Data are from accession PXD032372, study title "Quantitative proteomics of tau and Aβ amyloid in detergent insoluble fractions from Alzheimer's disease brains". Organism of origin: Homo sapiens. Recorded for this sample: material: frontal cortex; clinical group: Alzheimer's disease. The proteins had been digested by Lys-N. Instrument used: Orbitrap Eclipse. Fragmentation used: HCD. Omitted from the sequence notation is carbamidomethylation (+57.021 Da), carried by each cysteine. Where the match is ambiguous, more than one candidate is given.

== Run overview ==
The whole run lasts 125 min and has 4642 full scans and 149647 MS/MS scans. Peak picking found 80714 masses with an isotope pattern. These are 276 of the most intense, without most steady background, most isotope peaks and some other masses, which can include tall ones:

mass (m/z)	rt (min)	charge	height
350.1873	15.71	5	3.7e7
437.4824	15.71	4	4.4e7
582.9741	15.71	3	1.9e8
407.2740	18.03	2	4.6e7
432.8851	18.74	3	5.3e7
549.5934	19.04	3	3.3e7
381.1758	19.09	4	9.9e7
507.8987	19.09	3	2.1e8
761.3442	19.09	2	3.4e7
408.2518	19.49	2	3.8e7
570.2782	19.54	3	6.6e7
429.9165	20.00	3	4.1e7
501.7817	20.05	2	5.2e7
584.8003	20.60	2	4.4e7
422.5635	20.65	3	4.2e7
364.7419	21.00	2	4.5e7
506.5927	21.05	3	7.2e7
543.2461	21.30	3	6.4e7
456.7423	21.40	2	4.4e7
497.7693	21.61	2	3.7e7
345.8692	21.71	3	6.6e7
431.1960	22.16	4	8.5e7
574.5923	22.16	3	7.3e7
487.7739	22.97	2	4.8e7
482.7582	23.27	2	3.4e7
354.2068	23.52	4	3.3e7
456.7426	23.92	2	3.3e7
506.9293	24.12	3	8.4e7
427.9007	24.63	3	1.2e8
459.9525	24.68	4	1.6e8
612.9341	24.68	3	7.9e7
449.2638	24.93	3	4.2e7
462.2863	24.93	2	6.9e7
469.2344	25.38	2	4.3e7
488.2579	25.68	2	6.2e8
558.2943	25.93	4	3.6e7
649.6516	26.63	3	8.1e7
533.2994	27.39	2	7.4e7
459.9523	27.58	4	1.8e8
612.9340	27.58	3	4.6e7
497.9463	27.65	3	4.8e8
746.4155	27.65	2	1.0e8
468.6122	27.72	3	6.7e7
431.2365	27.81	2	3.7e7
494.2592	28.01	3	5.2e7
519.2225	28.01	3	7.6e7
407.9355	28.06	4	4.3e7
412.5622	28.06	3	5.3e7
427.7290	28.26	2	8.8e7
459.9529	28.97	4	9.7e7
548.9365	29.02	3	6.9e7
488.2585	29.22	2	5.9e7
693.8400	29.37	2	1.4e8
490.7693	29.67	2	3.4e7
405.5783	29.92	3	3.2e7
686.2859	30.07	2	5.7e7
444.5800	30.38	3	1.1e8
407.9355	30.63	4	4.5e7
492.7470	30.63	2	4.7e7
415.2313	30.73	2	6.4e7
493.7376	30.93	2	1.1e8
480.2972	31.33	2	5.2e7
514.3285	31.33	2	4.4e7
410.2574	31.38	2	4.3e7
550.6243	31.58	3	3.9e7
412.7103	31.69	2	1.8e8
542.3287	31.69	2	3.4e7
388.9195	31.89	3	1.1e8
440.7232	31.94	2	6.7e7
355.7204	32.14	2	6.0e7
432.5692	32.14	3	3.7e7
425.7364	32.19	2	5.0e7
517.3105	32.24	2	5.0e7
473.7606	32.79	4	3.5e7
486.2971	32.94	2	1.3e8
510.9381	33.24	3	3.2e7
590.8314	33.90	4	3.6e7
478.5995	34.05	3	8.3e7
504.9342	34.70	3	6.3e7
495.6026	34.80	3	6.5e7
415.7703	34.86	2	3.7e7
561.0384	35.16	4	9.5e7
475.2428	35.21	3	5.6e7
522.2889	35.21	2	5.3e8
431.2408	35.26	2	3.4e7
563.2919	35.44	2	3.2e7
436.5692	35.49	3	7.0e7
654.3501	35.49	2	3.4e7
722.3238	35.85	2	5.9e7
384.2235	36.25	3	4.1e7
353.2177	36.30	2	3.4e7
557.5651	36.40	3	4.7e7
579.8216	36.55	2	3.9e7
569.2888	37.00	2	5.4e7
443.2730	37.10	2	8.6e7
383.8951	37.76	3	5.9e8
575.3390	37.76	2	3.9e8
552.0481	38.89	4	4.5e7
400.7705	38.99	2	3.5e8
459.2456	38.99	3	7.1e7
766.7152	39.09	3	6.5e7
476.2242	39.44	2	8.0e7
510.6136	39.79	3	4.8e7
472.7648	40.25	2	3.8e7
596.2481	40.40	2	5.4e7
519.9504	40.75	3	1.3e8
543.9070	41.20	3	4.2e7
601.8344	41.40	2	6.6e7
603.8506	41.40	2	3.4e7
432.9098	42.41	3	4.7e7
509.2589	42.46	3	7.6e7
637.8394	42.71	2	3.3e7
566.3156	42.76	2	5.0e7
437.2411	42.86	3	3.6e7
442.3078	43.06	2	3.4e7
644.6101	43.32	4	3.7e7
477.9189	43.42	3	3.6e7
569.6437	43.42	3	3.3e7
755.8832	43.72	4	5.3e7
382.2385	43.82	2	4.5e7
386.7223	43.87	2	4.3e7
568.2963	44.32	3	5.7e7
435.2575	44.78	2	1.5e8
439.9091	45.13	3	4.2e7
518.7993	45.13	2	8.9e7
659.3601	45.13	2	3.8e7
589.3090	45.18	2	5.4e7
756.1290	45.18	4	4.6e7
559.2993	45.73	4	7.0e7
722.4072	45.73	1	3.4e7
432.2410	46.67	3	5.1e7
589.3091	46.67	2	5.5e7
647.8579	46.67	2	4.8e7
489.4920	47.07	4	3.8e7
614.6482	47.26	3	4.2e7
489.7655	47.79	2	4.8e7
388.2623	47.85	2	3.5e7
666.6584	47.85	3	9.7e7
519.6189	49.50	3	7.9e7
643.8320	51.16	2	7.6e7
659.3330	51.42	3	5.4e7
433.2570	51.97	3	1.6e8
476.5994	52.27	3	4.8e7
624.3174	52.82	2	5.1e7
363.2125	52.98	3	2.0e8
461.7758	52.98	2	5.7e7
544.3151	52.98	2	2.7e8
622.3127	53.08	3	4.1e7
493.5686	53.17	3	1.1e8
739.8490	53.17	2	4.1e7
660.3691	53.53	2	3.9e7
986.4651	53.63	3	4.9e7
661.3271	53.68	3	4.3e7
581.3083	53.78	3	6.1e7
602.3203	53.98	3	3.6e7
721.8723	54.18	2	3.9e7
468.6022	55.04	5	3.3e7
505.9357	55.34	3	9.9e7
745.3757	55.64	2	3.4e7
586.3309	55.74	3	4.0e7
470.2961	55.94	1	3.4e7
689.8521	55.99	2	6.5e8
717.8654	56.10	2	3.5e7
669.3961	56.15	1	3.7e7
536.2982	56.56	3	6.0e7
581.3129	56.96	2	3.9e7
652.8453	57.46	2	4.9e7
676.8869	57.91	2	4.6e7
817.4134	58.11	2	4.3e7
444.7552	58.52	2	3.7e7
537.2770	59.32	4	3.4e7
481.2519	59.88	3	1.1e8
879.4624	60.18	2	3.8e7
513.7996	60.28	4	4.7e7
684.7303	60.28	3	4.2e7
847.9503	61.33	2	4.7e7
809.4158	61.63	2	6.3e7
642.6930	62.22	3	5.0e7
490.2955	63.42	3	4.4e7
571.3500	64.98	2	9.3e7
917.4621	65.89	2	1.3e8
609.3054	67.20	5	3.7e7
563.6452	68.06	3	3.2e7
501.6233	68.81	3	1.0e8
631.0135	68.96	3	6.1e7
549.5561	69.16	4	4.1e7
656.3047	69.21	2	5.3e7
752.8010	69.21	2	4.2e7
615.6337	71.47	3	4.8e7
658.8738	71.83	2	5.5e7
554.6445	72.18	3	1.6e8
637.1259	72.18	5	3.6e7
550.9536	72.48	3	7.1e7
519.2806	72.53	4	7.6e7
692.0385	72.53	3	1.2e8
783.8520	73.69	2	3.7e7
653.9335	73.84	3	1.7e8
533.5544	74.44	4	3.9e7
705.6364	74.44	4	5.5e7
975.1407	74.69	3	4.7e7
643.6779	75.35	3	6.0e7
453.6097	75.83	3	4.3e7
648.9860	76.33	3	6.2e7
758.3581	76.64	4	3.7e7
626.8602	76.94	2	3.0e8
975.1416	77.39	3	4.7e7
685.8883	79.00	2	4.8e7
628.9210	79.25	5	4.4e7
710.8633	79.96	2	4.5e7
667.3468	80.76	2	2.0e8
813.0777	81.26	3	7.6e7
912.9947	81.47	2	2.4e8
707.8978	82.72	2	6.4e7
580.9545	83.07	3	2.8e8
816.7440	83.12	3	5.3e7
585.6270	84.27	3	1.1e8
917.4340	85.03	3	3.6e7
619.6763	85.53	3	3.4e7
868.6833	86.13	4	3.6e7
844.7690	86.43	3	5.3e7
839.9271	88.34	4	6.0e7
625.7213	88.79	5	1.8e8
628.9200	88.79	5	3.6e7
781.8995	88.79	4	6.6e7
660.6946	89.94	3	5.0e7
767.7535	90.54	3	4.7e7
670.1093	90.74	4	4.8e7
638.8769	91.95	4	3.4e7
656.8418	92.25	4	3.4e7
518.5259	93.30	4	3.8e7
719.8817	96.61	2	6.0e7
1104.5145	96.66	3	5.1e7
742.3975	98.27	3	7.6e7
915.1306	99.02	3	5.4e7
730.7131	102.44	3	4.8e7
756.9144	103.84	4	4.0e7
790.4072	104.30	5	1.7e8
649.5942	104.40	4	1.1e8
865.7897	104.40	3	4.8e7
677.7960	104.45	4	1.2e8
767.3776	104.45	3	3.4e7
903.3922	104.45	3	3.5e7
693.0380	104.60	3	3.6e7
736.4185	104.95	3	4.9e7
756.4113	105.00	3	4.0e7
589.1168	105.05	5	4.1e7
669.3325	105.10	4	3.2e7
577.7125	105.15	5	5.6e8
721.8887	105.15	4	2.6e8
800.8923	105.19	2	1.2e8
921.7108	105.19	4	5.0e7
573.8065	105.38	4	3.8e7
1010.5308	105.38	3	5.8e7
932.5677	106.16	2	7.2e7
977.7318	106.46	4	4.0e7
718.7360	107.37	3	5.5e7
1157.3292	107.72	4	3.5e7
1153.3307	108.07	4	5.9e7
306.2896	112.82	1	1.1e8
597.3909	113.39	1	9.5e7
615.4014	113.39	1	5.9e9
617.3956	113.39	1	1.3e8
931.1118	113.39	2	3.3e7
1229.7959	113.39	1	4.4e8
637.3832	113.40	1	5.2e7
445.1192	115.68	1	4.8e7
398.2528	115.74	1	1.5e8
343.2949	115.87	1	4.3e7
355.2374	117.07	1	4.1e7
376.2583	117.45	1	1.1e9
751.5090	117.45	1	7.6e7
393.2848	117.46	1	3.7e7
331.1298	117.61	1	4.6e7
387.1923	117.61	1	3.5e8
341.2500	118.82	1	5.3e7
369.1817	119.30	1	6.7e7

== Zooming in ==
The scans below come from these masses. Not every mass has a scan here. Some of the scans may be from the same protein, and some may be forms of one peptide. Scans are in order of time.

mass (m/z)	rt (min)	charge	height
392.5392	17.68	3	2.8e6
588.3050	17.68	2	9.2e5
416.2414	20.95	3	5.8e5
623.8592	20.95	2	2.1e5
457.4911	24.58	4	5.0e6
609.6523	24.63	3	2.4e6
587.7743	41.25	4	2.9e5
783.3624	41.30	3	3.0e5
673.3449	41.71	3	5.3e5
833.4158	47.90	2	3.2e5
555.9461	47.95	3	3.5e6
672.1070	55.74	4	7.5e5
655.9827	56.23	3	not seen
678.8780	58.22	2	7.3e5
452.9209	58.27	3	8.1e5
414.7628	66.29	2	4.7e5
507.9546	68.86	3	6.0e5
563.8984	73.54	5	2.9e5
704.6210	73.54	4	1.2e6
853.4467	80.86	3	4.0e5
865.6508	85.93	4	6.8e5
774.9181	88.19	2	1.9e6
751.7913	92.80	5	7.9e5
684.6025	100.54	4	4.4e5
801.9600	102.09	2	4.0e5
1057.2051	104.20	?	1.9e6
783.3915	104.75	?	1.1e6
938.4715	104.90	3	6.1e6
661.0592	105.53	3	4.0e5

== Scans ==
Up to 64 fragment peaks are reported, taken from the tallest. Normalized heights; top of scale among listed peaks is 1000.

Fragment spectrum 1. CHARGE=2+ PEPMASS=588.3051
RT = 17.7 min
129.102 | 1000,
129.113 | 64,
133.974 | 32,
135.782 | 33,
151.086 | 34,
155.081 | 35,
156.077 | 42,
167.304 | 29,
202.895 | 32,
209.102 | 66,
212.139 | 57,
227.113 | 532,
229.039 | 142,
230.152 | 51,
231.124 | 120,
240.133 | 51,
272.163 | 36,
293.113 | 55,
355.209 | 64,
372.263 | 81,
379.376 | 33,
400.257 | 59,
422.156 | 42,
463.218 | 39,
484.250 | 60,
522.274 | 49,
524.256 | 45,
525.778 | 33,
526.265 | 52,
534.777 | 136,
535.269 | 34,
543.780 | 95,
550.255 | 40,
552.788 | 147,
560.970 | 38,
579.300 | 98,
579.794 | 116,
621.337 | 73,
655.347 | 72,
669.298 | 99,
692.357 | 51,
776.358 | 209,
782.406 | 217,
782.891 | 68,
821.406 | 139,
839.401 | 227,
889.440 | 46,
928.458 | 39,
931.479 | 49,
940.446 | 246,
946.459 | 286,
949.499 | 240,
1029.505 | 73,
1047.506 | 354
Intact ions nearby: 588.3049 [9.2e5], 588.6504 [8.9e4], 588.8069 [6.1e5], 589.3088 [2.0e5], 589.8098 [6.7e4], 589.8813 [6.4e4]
Rank 1: KTGIYEEKHA, probability 0.99
Ions assigned: y2 at 227.11, y3 at 355.21, y4 at 484.25, y6 at 776.36, y7 at 889.44, y8 at 946.46, y9 at 1047.51, y9²⁺ at 524.26, b2 at 230.15, b4 at 400.26, b6 at 692.36, b7 at 821.41, b8 at 949.50, b9²⁺ at 543.78, y2-H2O at 209.10, y8-H2O at 928.46, y9-H2O at 1029.51, b2-H2O at 212.14, b8-H2O at 931.48, b9-H2O²⁺ at 534.78, b9-NH3²⁺ at 535.27, a4 at 372.26, p-H2O²⁺ at 579.30, p-NH3²⁺ at 579.79, internal-TGI at 272.16, internal-YE at 293.11, internal-YEE at 422.16, internal-GIYE at 463.22

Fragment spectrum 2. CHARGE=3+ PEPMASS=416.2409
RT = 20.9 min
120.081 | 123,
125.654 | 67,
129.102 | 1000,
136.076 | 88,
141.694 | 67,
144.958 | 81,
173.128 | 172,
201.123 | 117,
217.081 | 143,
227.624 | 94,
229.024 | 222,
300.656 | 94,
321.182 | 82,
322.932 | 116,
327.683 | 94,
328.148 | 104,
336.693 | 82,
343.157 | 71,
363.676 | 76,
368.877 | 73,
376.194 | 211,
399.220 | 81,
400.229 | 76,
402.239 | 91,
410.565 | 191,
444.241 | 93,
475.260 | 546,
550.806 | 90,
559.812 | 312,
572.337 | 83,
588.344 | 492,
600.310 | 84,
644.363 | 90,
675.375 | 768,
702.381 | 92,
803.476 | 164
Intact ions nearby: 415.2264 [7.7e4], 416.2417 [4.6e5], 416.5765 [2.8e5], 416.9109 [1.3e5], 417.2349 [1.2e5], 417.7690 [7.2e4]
Rank 1: KSEVKSLVNRS, probability 0.99
Ions assigned: y3 at 376.19, y4 at 475.26, y5 at 588.34, y6 at 675.38, y7 at 803.48, y7²⁺ at 402.24, y10²⁺ at 559.81, b4 at 444.24, b5 at 572.34, y10-H2O²⁺ at 550.81, b3-NH3 at 328.15, b6-H2O²⁺ at 321.18, p-NH3³⁺ at 410.57, internal-SL-CO at 173.13, internal-SL at 201.12, internal-SE at 217.08

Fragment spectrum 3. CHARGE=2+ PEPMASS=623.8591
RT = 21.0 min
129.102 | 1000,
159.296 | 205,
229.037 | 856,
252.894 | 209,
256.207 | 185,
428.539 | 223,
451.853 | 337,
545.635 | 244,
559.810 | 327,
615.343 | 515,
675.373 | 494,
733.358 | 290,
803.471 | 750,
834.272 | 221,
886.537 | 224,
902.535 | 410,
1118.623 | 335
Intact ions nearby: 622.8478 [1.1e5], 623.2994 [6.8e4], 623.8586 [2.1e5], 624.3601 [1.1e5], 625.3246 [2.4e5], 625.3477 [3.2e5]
The same neutral mass as scan 2, at another charge and at about the same time. Recurring here: scan 2's y6, y7 and y10²⁺.
Rank 1: KSEVKSLVNRS, probability 0.90
Ions assigned: y6 at 675.37, y7 at 803.47, y8 at 902.54, y10 at 1118.62, y10²⁺ at 559.81, p-NH3²⁺ at 615.34

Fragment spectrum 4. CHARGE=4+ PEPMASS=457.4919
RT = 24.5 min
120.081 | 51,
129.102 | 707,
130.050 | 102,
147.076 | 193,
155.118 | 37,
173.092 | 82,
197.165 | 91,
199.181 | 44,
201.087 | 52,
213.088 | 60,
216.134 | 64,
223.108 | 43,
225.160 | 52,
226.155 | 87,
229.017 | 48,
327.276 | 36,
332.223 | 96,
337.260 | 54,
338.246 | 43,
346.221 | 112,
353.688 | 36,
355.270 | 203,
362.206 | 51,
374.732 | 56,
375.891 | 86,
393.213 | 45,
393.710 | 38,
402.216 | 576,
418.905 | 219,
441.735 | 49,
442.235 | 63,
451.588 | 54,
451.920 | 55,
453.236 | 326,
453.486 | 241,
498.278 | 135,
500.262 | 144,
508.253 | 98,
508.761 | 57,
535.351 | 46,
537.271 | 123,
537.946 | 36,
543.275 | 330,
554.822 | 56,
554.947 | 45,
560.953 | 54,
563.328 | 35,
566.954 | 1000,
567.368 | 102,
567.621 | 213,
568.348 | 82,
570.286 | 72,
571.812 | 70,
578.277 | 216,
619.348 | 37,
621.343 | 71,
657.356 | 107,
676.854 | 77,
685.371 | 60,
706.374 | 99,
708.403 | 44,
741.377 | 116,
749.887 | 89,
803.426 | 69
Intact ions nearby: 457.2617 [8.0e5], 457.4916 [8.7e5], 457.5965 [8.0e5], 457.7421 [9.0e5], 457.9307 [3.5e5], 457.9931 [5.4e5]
Rank 1: KAEEDEILNRSPRNR, probability 0.90
Ions assigned: y9²⁺ at 563.33, y9³⁺ at 375.89, y10³⁺ at 418.91, y11²⁺ at 685.37, y12²⁺ at 749.89, y12³⁺ at 500.26, y13³⁺ at 543.28, y14³⁺ at 566.95, y7-NH3²⁺ at 441.74, y8-NH3²⁺ at 498.28, y9-NH3²⁺ at 554.82, y11-NH3²⁺ at 676.85, y12-NH3²⁺ at 741.38, p-NH3⁴⁺ at 453.24, p-NH3⁴⁺+i at 453.49
Looks chimeric with: KLIPDPKSESKQ (3+), giving y1 at 147.08, b3 at 355.27, y3 at 362.21, y5 at 578.28, y6 at 706.37, y7 at 803.43

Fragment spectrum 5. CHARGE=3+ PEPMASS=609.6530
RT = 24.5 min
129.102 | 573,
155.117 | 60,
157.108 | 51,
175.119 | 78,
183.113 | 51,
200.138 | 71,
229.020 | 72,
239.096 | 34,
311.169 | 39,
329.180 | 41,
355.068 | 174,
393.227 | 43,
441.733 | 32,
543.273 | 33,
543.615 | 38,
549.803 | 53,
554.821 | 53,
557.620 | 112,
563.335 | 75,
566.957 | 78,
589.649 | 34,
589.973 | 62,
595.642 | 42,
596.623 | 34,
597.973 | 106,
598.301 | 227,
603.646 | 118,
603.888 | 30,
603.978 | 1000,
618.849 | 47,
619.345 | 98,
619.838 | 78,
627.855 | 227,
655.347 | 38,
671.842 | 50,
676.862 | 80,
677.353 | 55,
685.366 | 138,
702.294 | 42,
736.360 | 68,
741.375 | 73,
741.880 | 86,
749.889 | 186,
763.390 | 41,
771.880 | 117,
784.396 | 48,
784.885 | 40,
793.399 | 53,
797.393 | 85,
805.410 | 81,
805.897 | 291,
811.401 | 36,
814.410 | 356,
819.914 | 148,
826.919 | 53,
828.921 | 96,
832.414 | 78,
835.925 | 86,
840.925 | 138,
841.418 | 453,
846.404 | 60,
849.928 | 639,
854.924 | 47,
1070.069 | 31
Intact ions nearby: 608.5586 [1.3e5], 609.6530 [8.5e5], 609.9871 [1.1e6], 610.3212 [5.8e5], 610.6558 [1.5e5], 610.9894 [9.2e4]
Same neutral mass as scan 4, at another charge and at about the same time. Recurring here: that scan's y9²⁺, y11²⁺, y12²⁺, y13³⁺ and y14³⁺.
Rank 1: KAEEDEILNRSPRNR, probability 0.99
Ions assigned: y1 at 175.12, y6²⁺ at 393.23, y9²⁺ at 563.34, y10²⁺ at 627.86, y11²⁺ at 685.37, y12²⁺ at 749.89, y13²⁺ at 814.41, y13³⁺ at 543.27, y14²⁺ at 849.93, y14³⁺ at 566.96, b2 at 200.14, b3 at 329.18, b6 at 702.29, b14²⁺ at 826.92, y1-H2O at 157.11, y7-NH3²⁺ at 441.73, y9-NH3²⁺ at 554.82, y10-H2O²⁺ at 618.85, y10-NH3²⁺ at 619.35, y12-NH3²⁺ at 741.38, y13-H2O²⁺ at 805.41, y13-NH3²⁺ at 805.90, y14-H2O²⁺ at 840.93, y14-NH3²⁺ at 841.42, b2-NH3 at 183.11, b3-H2O at 311.17, p-H2O³⁺ at 603.65, p-NH3³⁺ at 603.98, y12-NH3²⁺+i at 741.88

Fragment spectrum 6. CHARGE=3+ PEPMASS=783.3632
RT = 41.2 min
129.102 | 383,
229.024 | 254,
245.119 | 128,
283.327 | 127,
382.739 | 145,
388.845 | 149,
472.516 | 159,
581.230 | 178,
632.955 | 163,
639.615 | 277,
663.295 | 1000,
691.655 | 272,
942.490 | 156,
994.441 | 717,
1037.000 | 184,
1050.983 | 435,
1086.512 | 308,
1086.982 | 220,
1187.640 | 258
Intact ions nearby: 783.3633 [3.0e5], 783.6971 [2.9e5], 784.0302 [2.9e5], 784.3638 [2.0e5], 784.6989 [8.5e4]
Rank 1: KCFSEENHEPLRTQCALAAS, probability 0.60; alternatively something else, probability 0.40
Ions assigned: y11 at 1187.64, b9²⁺ at 581.23, b16²⁺ at 994.44, b17²⁺ at 1050.98, b18²⁺ at 1086.51

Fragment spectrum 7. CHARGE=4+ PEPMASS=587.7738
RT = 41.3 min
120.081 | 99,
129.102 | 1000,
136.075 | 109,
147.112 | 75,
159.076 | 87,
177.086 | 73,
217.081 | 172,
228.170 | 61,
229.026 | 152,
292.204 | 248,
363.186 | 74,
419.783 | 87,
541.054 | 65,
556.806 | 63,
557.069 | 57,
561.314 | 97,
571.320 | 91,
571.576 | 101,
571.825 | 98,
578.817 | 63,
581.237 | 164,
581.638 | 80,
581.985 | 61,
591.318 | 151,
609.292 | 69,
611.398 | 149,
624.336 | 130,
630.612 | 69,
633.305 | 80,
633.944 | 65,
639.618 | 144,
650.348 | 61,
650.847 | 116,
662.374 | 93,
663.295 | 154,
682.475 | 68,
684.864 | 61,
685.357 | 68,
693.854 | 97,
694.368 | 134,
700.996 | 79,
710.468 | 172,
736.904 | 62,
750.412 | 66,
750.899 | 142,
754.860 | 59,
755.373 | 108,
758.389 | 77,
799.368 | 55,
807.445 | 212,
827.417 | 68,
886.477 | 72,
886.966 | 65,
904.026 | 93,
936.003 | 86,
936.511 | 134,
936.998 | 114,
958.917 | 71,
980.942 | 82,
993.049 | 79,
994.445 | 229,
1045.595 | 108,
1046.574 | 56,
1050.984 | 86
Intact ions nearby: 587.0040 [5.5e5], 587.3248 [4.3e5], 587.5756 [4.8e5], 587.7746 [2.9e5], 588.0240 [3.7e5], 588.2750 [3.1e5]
Rank 1: KCFSEENHEPLRTQCALAAS, probability 0.90
Ions assigned: y2 at 177.09, y16³⁺ at 609.29, b9²⁺ at 581.24, b15²⁺ at 958.92, b15³⁺ at 639.62, b16²⁺ at 994.45, b16³⁺ at 663.30, b17²⁺ at 1050.98, b17³⁺ at 701.00, y2-H2O at 159.08, immonium F at 120.08

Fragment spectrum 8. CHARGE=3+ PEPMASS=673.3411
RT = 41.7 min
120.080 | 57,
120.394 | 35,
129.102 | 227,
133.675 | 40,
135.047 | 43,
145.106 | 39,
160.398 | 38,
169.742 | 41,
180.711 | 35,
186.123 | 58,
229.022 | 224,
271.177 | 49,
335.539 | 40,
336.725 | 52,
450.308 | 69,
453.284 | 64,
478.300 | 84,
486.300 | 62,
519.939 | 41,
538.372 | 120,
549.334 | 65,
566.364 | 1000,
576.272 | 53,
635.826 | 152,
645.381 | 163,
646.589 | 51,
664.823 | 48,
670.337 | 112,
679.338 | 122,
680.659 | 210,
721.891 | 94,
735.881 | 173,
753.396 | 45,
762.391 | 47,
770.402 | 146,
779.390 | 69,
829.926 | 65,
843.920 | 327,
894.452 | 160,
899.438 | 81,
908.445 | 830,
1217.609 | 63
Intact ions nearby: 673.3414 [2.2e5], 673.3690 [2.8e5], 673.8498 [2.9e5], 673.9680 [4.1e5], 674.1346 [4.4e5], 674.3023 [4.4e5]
Rank 1: KRRQLEESQDSLSEELA, probability 0.90
Ions assigned: b10²⁺ at 635.83, b11²⁺ at 679.34, b12²⁺ at 735.88, b13²⁺ at 779.39, b14²⁺ at 843.92, b15²⁺ at 908.45, b11-H2O²⁺ at 670.34, b13-H2O²⁺ at 770.40, b15-H2O²⁺ at 899.44

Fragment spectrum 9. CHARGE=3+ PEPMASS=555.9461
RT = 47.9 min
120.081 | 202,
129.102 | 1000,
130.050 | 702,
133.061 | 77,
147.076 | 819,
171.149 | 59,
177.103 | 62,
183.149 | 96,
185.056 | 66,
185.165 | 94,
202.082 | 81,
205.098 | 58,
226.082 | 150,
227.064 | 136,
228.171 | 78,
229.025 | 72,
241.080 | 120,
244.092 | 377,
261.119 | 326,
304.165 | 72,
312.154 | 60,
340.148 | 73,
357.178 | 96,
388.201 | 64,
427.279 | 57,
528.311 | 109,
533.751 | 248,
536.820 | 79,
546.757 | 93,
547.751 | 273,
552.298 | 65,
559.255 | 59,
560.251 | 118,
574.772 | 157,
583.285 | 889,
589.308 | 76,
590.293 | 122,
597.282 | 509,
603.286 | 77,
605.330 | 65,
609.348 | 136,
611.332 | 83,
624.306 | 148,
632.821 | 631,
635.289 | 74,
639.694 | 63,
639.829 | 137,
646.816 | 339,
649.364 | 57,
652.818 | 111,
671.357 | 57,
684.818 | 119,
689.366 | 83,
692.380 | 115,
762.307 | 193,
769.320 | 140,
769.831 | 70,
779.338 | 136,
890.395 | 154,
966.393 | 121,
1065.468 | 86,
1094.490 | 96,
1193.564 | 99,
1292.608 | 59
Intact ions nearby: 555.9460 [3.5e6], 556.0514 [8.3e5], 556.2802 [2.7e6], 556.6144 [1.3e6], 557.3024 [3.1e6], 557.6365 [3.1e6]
Rank 1: KVCGDSDKGFVVINQ, probability 0.99
Ions assigned: y1 at 147.08, y2 at 261.12, y12²⁺ at 639.83, b2 at 228.17, b3 at 388.20, b5 at 560.25, b7 at 762.31, b8 at 890.40, b10 at 1094.49, b10²⁺ at 547.75, b11 at 1193.56, b11²⁺ at 597.28, b12 at 1292.61, b12²⁺ at 646.82, y1-NH3 at 130.05, y2-NH3 at 244.09, y3-NH3 at 357.18, internal-GF-CO at 177.10, internal-GF at 205.10, internal-GFV at 304.17, immonium F at 120.08

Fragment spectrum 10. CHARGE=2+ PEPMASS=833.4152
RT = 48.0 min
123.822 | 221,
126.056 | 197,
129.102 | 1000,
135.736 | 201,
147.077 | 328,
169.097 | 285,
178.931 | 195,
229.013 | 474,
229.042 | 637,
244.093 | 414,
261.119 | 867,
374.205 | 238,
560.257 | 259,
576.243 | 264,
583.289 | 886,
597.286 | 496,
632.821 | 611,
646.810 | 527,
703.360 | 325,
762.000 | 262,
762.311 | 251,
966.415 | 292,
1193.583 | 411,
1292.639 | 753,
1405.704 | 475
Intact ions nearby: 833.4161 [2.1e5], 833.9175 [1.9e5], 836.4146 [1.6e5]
Same neutral mass as scan 9, in a different charge state and at about the same time. Recurring here: scan 9's b5, b7, b11, b11²⁺, b12²⁺, y1 and y2.
Rank 1: KVCGDSDKGFVVINQ, probability 0.90
Ions assigned: y1 at 147.08, y2 at 261.12, y3 at 374.21, b5 at 560.26, b7 at 762.31, b11 at 1193.58, b11²⁺ at 597.29, b12 at 1292.64, b12²⁺ at 646.81, b13 at 1405.70, b13²⁺ at 703.36, y2-NH3 at 244.09

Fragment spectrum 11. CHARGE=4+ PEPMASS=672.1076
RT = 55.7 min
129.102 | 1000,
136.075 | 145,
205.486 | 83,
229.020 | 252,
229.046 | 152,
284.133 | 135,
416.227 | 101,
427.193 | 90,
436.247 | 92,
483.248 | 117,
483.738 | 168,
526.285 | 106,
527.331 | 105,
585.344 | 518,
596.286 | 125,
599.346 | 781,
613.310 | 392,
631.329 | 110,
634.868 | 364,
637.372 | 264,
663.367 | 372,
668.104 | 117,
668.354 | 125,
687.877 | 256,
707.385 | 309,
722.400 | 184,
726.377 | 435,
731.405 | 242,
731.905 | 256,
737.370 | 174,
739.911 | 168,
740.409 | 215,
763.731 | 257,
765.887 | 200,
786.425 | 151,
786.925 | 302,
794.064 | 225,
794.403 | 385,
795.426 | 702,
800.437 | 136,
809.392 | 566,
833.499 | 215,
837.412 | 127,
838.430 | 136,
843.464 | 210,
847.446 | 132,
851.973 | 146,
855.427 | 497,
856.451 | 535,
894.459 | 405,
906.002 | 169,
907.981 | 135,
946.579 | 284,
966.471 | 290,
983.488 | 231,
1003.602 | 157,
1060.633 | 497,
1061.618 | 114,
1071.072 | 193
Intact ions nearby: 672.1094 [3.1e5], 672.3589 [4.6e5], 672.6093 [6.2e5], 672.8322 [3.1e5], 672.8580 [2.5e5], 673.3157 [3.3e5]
Rank 1: KTTTLTTTQRELSQLQELSNHQK, probability 0.90
Ions assigned: y5 at 613.31, y6 at 726.38, y7 at 855.43, y8 at 983.49, y18²⁺ at 1071.07, b11²⁺ at 631.33, b12²⁺ at 687.88, b13²⁺ at 731.41, b14²⁺ at 795.43, b15²⁺ at 851.97, y1-H2O at 129.10, y5-NH3 at 596.29, y7-H2O at 837.41, y8-NH3 at 966.47, y8-H2O²⁺ at 483.25, y8-NH3²⁺ at 483.74, b8-NH3²⁺ at 416.23, b13-H2O²⁺ at 722.40, b14-H2O²⁺ at 786.43, b14-NH3²⁺ at 786.93, b15-NH3²⁺ at 843.46, b13²⁺+i at 731.91

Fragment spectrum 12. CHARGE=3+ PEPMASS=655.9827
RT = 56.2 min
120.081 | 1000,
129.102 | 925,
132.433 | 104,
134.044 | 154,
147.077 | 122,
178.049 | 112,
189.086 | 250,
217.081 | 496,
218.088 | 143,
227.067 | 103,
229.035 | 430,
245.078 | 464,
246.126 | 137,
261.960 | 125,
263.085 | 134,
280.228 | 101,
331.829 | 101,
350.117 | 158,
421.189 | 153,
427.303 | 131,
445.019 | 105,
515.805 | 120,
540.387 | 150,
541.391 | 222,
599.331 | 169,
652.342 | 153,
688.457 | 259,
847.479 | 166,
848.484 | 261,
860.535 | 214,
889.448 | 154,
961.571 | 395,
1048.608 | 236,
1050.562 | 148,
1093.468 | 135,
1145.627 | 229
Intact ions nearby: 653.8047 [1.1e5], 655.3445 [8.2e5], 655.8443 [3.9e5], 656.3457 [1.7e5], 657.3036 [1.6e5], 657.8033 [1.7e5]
Rank 1: no reliable match

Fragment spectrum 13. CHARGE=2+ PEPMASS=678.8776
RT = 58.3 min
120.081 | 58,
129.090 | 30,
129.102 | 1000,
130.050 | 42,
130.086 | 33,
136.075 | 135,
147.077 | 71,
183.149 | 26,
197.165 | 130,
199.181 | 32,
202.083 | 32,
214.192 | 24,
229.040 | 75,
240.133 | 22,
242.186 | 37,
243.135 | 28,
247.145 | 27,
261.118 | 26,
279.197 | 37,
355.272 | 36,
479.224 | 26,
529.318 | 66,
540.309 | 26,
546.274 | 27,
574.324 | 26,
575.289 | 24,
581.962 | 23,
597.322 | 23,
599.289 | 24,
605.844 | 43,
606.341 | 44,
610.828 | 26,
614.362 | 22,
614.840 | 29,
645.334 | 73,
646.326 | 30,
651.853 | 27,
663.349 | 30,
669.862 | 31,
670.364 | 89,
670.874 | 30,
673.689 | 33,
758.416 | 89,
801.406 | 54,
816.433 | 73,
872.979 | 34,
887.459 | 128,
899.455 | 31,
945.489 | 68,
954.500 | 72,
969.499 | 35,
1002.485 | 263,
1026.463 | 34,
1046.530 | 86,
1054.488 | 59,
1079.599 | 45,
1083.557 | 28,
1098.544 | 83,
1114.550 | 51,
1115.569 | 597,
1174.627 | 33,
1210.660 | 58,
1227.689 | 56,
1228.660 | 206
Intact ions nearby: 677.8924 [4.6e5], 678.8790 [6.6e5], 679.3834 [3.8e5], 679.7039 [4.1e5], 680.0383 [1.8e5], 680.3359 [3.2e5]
Rank 1: KIIDEIRDLNQ, probability 0.99
Ions assigned: y1 at 147.08, y2 at 261.12, y5 at 645.33, y6 at 758.42, y7 at 887.46, y8 at 1002.49, y9 at 1115.57, y10 at 1228.66, y10²⁺ at 614.84, b2 at 242.19, b3 at 355.27, b10 at 1210.66, b10²⁺ at 605.84, y1-NH3 at 130.05, y9-NH3 at 1098.54, b9-NH3 at 1079.60, b9-NH3²⁺ at 540.31, b10-NH3²⁺ at 597.32, a2 at 214.19, p-H2O²⁺ at 669.86, p-NH3²⁺ at 670.36, internal-EI at 243.14, b10²⁺+i at 606.34

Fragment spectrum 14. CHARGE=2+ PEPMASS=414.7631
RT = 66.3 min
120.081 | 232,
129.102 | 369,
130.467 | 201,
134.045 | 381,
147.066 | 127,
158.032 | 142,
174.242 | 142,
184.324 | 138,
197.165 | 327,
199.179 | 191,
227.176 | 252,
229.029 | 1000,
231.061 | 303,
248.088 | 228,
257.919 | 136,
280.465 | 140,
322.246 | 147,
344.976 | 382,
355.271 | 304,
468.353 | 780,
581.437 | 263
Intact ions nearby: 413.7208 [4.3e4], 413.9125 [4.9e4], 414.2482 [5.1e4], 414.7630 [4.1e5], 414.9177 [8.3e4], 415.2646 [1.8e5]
Rank 1: KLLLLND, probability 0.98
Ions assigned: y1 at 134.05, y2 at 248.09, b3 at 355.27, b4 at 468.35, b5 at 581.44, y2-NH3 at 231.06

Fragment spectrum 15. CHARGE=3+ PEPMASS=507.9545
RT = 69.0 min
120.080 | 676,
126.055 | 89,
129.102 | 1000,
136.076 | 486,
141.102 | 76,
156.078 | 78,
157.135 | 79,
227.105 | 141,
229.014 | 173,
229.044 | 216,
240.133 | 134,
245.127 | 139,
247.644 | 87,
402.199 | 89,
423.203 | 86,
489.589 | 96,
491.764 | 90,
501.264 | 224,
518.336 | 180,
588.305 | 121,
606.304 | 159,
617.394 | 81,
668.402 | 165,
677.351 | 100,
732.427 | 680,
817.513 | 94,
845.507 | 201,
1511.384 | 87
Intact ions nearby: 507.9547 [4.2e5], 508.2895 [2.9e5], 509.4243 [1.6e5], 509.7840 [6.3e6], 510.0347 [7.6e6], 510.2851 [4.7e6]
Rank 1: KLYLVDLAGSEKVS, probability 0.90
Ions assigned: y6 at 606.30, y7 at 677.35, b4 at 518.34, b5 at 617.39, b6 at 732.43, b7 at 845.51, y6-H2O at 588.31, a7 at 817.51, internal-GSEK at 402.20, immonium Y at 136.08

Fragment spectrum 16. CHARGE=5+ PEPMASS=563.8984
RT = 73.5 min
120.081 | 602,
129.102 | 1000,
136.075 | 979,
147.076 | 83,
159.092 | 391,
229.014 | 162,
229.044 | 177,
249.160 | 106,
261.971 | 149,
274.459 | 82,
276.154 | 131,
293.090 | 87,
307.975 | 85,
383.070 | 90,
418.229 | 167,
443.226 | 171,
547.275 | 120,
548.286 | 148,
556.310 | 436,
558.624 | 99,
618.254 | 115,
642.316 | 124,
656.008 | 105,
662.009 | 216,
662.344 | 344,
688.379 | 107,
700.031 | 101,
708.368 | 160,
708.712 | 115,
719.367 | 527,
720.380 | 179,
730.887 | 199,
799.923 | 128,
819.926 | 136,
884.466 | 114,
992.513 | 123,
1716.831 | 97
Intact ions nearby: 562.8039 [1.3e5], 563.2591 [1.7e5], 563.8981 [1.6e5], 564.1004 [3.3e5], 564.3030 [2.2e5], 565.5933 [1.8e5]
Rank 1: KQADLYISEGLHPRIITEGFEAAKE, probability 0.90
Ions assigned: y2 at 276.15, y4 at 418.23, y5 at 547.28, y13²⁺ at 730.89, y16²⁺ at 884.47, y18²⁺ at 992.51, y18³⁺ at 662.01, b4 at 443.23, b5 at 556.31, b6 at 719.37, b2-H2O²⁺ at 120.08, immonium Y at 136.08, y18³⁺+i at 662.34

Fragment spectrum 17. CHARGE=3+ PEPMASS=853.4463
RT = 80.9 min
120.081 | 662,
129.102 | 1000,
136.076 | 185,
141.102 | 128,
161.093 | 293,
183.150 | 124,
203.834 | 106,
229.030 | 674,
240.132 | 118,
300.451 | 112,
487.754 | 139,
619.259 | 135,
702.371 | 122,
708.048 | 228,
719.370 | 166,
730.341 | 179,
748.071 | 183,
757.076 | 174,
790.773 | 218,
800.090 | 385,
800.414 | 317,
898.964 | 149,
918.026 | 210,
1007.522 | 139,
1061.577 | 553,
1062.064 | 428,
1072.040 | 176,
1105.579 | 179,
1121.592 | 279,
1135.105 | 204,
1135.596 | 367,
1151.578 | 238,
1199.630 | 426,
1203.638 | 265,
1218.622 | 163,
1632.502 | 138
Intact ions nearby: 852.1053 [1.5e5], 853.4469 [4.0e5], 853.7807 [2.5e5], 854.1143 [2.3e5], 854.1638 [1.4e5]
Rank 1: KQADLYISEGLHPRIITEGFEAA, probability 0.90
Ions assigned: y2 at 161.09, y11 at 1203.64, y21²⁺ at 1151.58, b6 at 719.37, b11 at 1218.62, b16²⁺ at 918.03, b19²⁺ at 1061.58, b20²⁺ at 1135.11, b21²⁺ at 1199.63, b2-NH3 at 240.13, b2-H2O²⁺ at 120.08, immonium Y at 136.08

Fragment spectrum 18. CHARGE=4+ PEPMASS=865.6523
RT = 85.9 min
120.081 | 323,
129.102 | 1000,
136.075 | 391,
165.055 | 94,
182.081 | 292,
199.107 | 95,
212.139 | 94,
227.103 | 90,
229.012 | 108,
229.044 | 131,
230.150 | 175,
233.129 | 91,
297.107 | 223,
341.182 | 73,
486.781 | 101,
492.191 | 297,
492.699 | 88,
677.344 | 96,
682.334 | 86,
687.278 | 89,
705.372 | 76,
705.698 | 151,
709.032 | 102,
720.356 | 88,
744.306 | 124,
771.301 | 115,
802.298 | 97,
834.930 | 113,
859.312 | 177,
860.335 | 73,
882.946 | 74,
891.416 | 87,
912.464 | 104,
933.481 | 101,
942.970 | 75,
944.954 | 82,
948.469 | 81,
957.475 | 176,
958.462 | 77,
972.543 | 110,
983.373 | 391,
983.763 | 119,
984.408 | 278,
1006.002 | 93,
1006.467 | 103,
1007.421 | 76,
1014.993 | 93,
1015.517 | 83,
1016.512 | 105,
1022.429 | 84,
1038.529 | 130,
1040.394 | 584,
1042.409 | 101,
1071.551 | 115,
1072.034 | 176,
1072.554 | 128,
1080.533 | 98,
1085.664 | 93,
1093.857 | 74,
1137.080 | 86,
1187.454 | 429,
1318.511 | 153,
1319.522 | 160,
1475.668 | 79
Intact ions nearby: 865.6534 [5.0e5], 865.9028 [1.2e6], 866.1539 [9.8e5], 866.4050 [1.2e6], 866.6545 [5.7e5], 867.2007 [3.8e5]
Rank 1: KTPELNLDQFHDKTPYTIMFGPDKCGEDY, probability 0.90
Ions assigned: y1 at 182.08, y2 at 297.11, y6 at 771.30, y8 at 983.37, y8²⁺ at 492.19, y9 at 1040.39, y10 at 1187.45, y11 at 1318.51, b2 at 230.15, b15²⁺ at 882.95, b17²⁺ at 1014.99, b18²⁺ at 1071.55, b19²⁺ at 1137.08, b2-H2O at 212.14, b17-H2O²⁺ at 1006.00, internal-PDK at 341.18, internal-PELNLD at 682.33, internal-PDKCGE at 687.28, immonium F at 120.08, immonium Y at 136.08, y11+i at 1319.52

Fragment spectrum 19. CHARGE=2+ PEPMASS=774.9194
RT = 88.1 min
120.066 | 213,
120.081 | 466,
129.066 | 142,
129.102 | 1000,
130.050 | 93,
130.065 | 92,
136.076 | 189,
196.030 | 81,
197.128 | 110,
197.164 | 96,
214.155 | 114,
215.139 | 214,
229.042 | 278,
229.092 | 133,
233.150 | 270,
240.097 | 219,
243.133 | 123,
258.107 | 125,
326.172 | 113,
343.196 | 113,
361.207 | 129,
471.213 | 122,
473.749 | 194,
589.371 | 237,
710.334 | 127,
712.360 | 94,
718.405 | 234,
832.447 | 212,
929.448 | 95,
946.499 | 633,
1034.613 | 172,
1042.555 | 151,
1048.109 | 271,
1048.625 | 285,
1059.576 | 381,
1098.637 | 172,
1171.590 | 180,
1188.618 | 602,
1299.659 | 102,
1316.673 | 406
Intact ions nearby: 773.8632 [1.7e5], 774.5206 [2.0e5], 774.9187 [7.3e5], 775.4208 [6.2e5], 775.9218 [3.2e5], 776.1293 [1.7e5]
Rank 1: KISFLENNLEQLT, probability 0.99
Ions assigned: y1 at 120.07, y2 at 233.15, y3 at 361.21, b5 at 589.37, b6 at 718.41, b7 at 832.45, b8 at 946.50, b8²⁺ at 473.75, b9 at 1059.58, b10 at 1188.62, b11 at 1316.67, y2-H2O at 215.14, y3-H2O at 343.20, b8-NH3 at 929.45, b9-NH3 at 1042.56, b10-NH3 at 1171.59, b11-NH3 at 1299.66, internal-NN at 229.09, internal-EQ-H2O at 240.10, internal-LE at 243.13, internal-EQ at 258.11, internal-LENN at 471.21, immonium F at 120.08

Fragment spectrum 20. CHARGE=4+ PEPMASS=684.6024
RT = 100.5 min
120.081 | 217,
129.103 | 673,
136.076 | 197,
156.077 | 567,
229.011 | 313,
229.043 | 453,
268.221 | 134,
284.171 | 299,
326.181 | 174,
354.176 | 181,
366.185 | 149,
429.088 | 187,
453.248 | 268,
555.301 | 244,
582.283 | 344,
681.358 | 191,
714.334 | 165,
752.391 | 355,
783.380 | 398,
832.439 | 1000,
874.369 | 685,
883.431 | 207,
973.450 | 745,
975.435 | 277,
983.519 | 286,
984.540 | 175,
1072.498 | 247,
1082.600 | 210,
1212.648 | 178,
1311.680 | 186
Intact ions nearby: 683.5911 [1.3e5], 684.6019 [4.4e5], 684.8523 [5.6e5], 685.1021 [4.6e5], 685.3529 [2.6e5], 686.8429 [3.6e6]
Rank 1: KNAIDDGCVVPGAGAVEVAMAEALIKH, probability 0.90
Ions assigned: y1 at 156.08, y2 at 284.17, y9 at 983.52, y10 at 1082.60, y17²⁺ at 832.44, y17³⁺ at 555.30, b7 at 714.33, b8 at 874.37, b9 at 973.45, b10 at 1072.50, internal-PGAGA at 354.18

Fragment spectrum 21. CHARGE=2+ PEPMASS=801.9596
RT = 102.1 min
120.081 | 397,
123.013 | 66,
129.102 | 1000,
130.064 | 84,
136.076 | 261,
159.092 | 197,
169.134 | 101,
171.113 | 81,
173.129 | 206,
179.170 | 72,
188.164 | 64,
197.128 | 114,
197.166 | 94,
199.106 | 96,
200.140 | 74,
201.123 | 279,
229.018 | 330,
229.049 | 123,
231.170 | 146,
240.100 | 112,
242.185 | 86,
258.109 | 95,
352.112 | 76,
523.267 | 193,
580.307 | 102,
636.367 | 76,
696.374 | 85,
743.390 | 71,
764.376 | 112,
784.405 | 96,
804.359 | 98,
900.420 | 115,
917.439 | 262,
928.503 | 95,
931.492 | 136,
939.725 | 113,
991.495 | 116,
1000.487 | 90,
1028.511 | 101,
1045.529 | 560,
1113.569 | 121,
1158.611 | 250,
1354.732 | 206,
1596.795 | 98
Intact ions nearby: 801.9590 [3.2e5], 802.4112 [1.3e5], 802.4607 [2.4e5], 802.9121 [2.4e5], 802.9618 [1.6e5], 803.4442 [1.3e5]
Rank 1: KIPVDTYNNILTVL, probability 0.90
Ions assigned: y2 at 231.17, b2 at 242.19, b8 at 931.49, b9 at 1045.53, b9²⁺ at 523.27, b10 at 1158.61, b6-H2O at 636.37, b12-H2O at 1354.73, immonium Y at 136.08

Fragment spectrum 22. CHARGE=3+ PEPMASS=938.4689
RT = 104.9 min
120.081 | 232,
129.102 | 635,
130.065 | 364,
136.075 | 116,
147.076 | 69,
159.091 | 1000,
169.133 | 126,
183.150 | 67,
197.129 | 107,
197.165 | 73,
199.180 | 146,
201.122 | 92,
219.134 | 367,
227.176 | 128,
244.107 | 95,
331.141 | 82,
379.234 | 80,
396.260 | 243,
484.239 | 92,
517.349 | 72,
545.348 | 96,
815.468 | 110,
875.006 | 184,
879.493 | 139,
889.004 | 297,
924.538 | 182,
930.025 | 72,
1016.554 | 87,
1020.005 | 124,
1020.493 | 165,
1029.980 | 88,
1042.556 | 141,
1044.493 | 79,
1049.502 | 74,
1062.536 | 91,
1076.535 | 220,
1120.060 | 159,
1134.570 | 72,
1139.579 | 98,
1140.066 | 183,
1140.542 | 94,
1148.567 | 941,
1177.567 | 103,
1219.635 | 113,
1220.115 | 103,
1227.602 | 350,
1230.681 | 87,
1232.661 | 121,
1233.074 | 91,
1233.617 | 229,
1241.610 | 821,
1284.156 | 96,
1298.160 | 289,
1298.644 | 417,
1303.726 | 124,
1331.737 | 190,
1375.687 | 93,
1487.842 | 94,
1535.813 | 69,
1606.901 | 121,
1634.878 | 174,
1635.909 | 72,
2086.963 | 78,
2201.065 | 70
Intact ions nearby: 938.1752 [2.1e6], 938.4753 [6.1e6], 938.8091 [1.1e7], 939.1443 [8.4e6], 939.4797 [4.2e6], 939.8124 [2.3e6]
Rank 1: KAPVPTGEVYFADSFDRGTLSGWILS, probability 0.90
Ions assigned: y2 at 219.13, b4 at 396.26, b9 at 879.49, b10 at 1042.56, b13 at 1375.69, b19²⁺ at 1020.01, b20²⁺ at 1076.54, b21²⁺ at 1120.06, b22²⁺ at 1148.57, b23²⁺ at 1241.61, b24²⁺ at 1298.16, y2-H2O at 201.12, y24-H2O²⁺ at 1298.64, b4-NH3 at 379.23, internal-PV-CO at 169.13, internal-PV at 197.13, internal-IL-CO at 199.18, internal-IL at 227.18, internal-GW at 244.11, internal-SGW at 331.14, internal-PTGEV at 484.24, immonium F at 120.08, immonium Y at 136.08, immonium W at 159.09

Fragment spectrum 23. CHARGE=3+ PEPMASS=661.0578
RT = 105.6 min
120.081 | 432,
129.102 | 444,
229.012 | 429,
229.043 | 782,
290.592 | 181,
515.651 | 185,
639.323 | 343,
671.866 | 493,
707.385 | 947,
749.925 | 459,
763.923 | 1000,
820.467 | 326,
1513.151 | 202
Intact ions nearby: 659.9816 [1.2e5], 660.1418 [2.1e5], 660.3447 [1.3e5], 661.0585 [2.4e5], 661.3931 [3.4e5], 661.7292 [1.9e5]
Rank 1: KGRAQLGVQAFADALLIIP, probability 0.60; alternatively something else, probability 0.40
Ions assigned: b13²⁺ at 671.87, b14²⁺ at 707.39, b15²⁺ at 763.92, b16²⁺ at 820.47, immonium F at 120.08

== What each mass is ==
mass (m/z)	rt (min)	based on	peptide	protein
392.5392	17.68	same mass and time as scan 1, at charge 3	KTGIYEEKHA	CANX
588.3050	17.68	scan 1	KTGIYEEKHA	CANX
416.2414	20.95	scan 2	KSEVKSLVNRS	KIF5C
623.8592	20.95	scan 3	KSEVKSLVNRS	KIF5C
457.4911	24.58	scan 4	KAEEDEILNRSPRNR	CANX
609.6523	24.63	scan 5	KAEEDEILNRSPRNR	CANX
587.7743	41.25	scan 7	KCFSEENHEPLRTQCALAAS	VPS35
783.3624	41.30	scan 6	KCFSEENHEPLRTQCALAAS (uncertain)	VPS35, if the peptide is right
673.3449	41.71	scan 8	KRRQLEESQDSLSEELA	KIF5C
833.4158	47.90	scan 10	KVCGDSDKGFVVINQ	CCT6A
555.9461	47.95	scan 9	KVCGDSDKGFVVINQ	CCT6A
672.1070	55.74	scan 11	KTTTLTTTQRELSQLQELSNHQK	KIF5C
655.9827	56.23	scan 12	not assigned	-
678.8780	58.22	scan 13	KIIDEIRDLNQ	KIF5C
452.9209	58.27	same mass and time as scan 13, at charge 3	KIIDEIRDLNQ	KIF5C
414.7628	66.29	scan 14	KLLLLND	KIF5C (or a close relative)
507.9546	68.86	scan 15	KLYLVDLAGSEKVS	KIF5C (or a close relative)
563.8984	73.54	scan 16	KQADLYISEGLHPRIITEGFEAAKE	CCT6A
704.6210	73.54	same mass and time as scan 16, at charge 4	KQADLYISEGLHPRIITEGFEAAKE	CCT6A
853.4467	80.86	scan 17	KQADLYISEGLHPRIITEGFEAA	CCT6A
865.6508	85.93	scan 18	KTPELNLDQFHDKTPYTIMFGPDKCGEDY	CANX
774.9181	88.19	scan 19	KISFLENNLEQLT	KIF5C (or a close relative)
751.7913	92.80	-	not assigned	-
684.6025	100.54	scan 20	KNAIDDGCVVPGAGAVEVAMAEALIKH	CCT6A
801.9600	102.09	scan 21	KIPVDTYNNILTVL	VPS35
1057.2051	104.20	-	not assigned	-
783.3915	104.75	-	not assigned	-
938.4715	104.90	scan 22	KAPVPTGEVYFADSFDRGTLSGWILS	CANX
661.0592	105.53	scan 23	KGRAQLGVQAFADALLIIP (uncertain)	CCT6A, if the peptide is right

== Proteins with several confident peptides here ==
- Scans 1, 4, 5, 18 and 22: 4 peptides of Calnexin (CANX, P27824). These scans cover residues 61-86, 170-198, 210-219 and 573-587 of its 592 residues.
- Scans 2, 3, 8, 11, 13, 14, 15 and 19: 7 peptides of Kinesin heavy chain isoform 5C (KIF5C, O60282). These scans cover residues 227-240, 522-544, 595-605, 653-669, 730-740, 769-775 and 833-845 of its 957 residues. 3 of the peptides could also come from a close relative.
- Scans 7 and 21: 2 peptides of Vacuolar protein sorting-associated protein 35 (VPS35, Q96QK1). These scans cover residues 403-416 and 639-658 of its 796 residues. Scan 6 may belong here too.
- Scans 9, 10, 16, 17 and 20: 4 peptides of T-complex protein 1 subunit zeta (CCT6A, P40227). These scans cover residues 104-128, 280-294 and 399-425 of its 531 residues. Scan 23 may belong here too.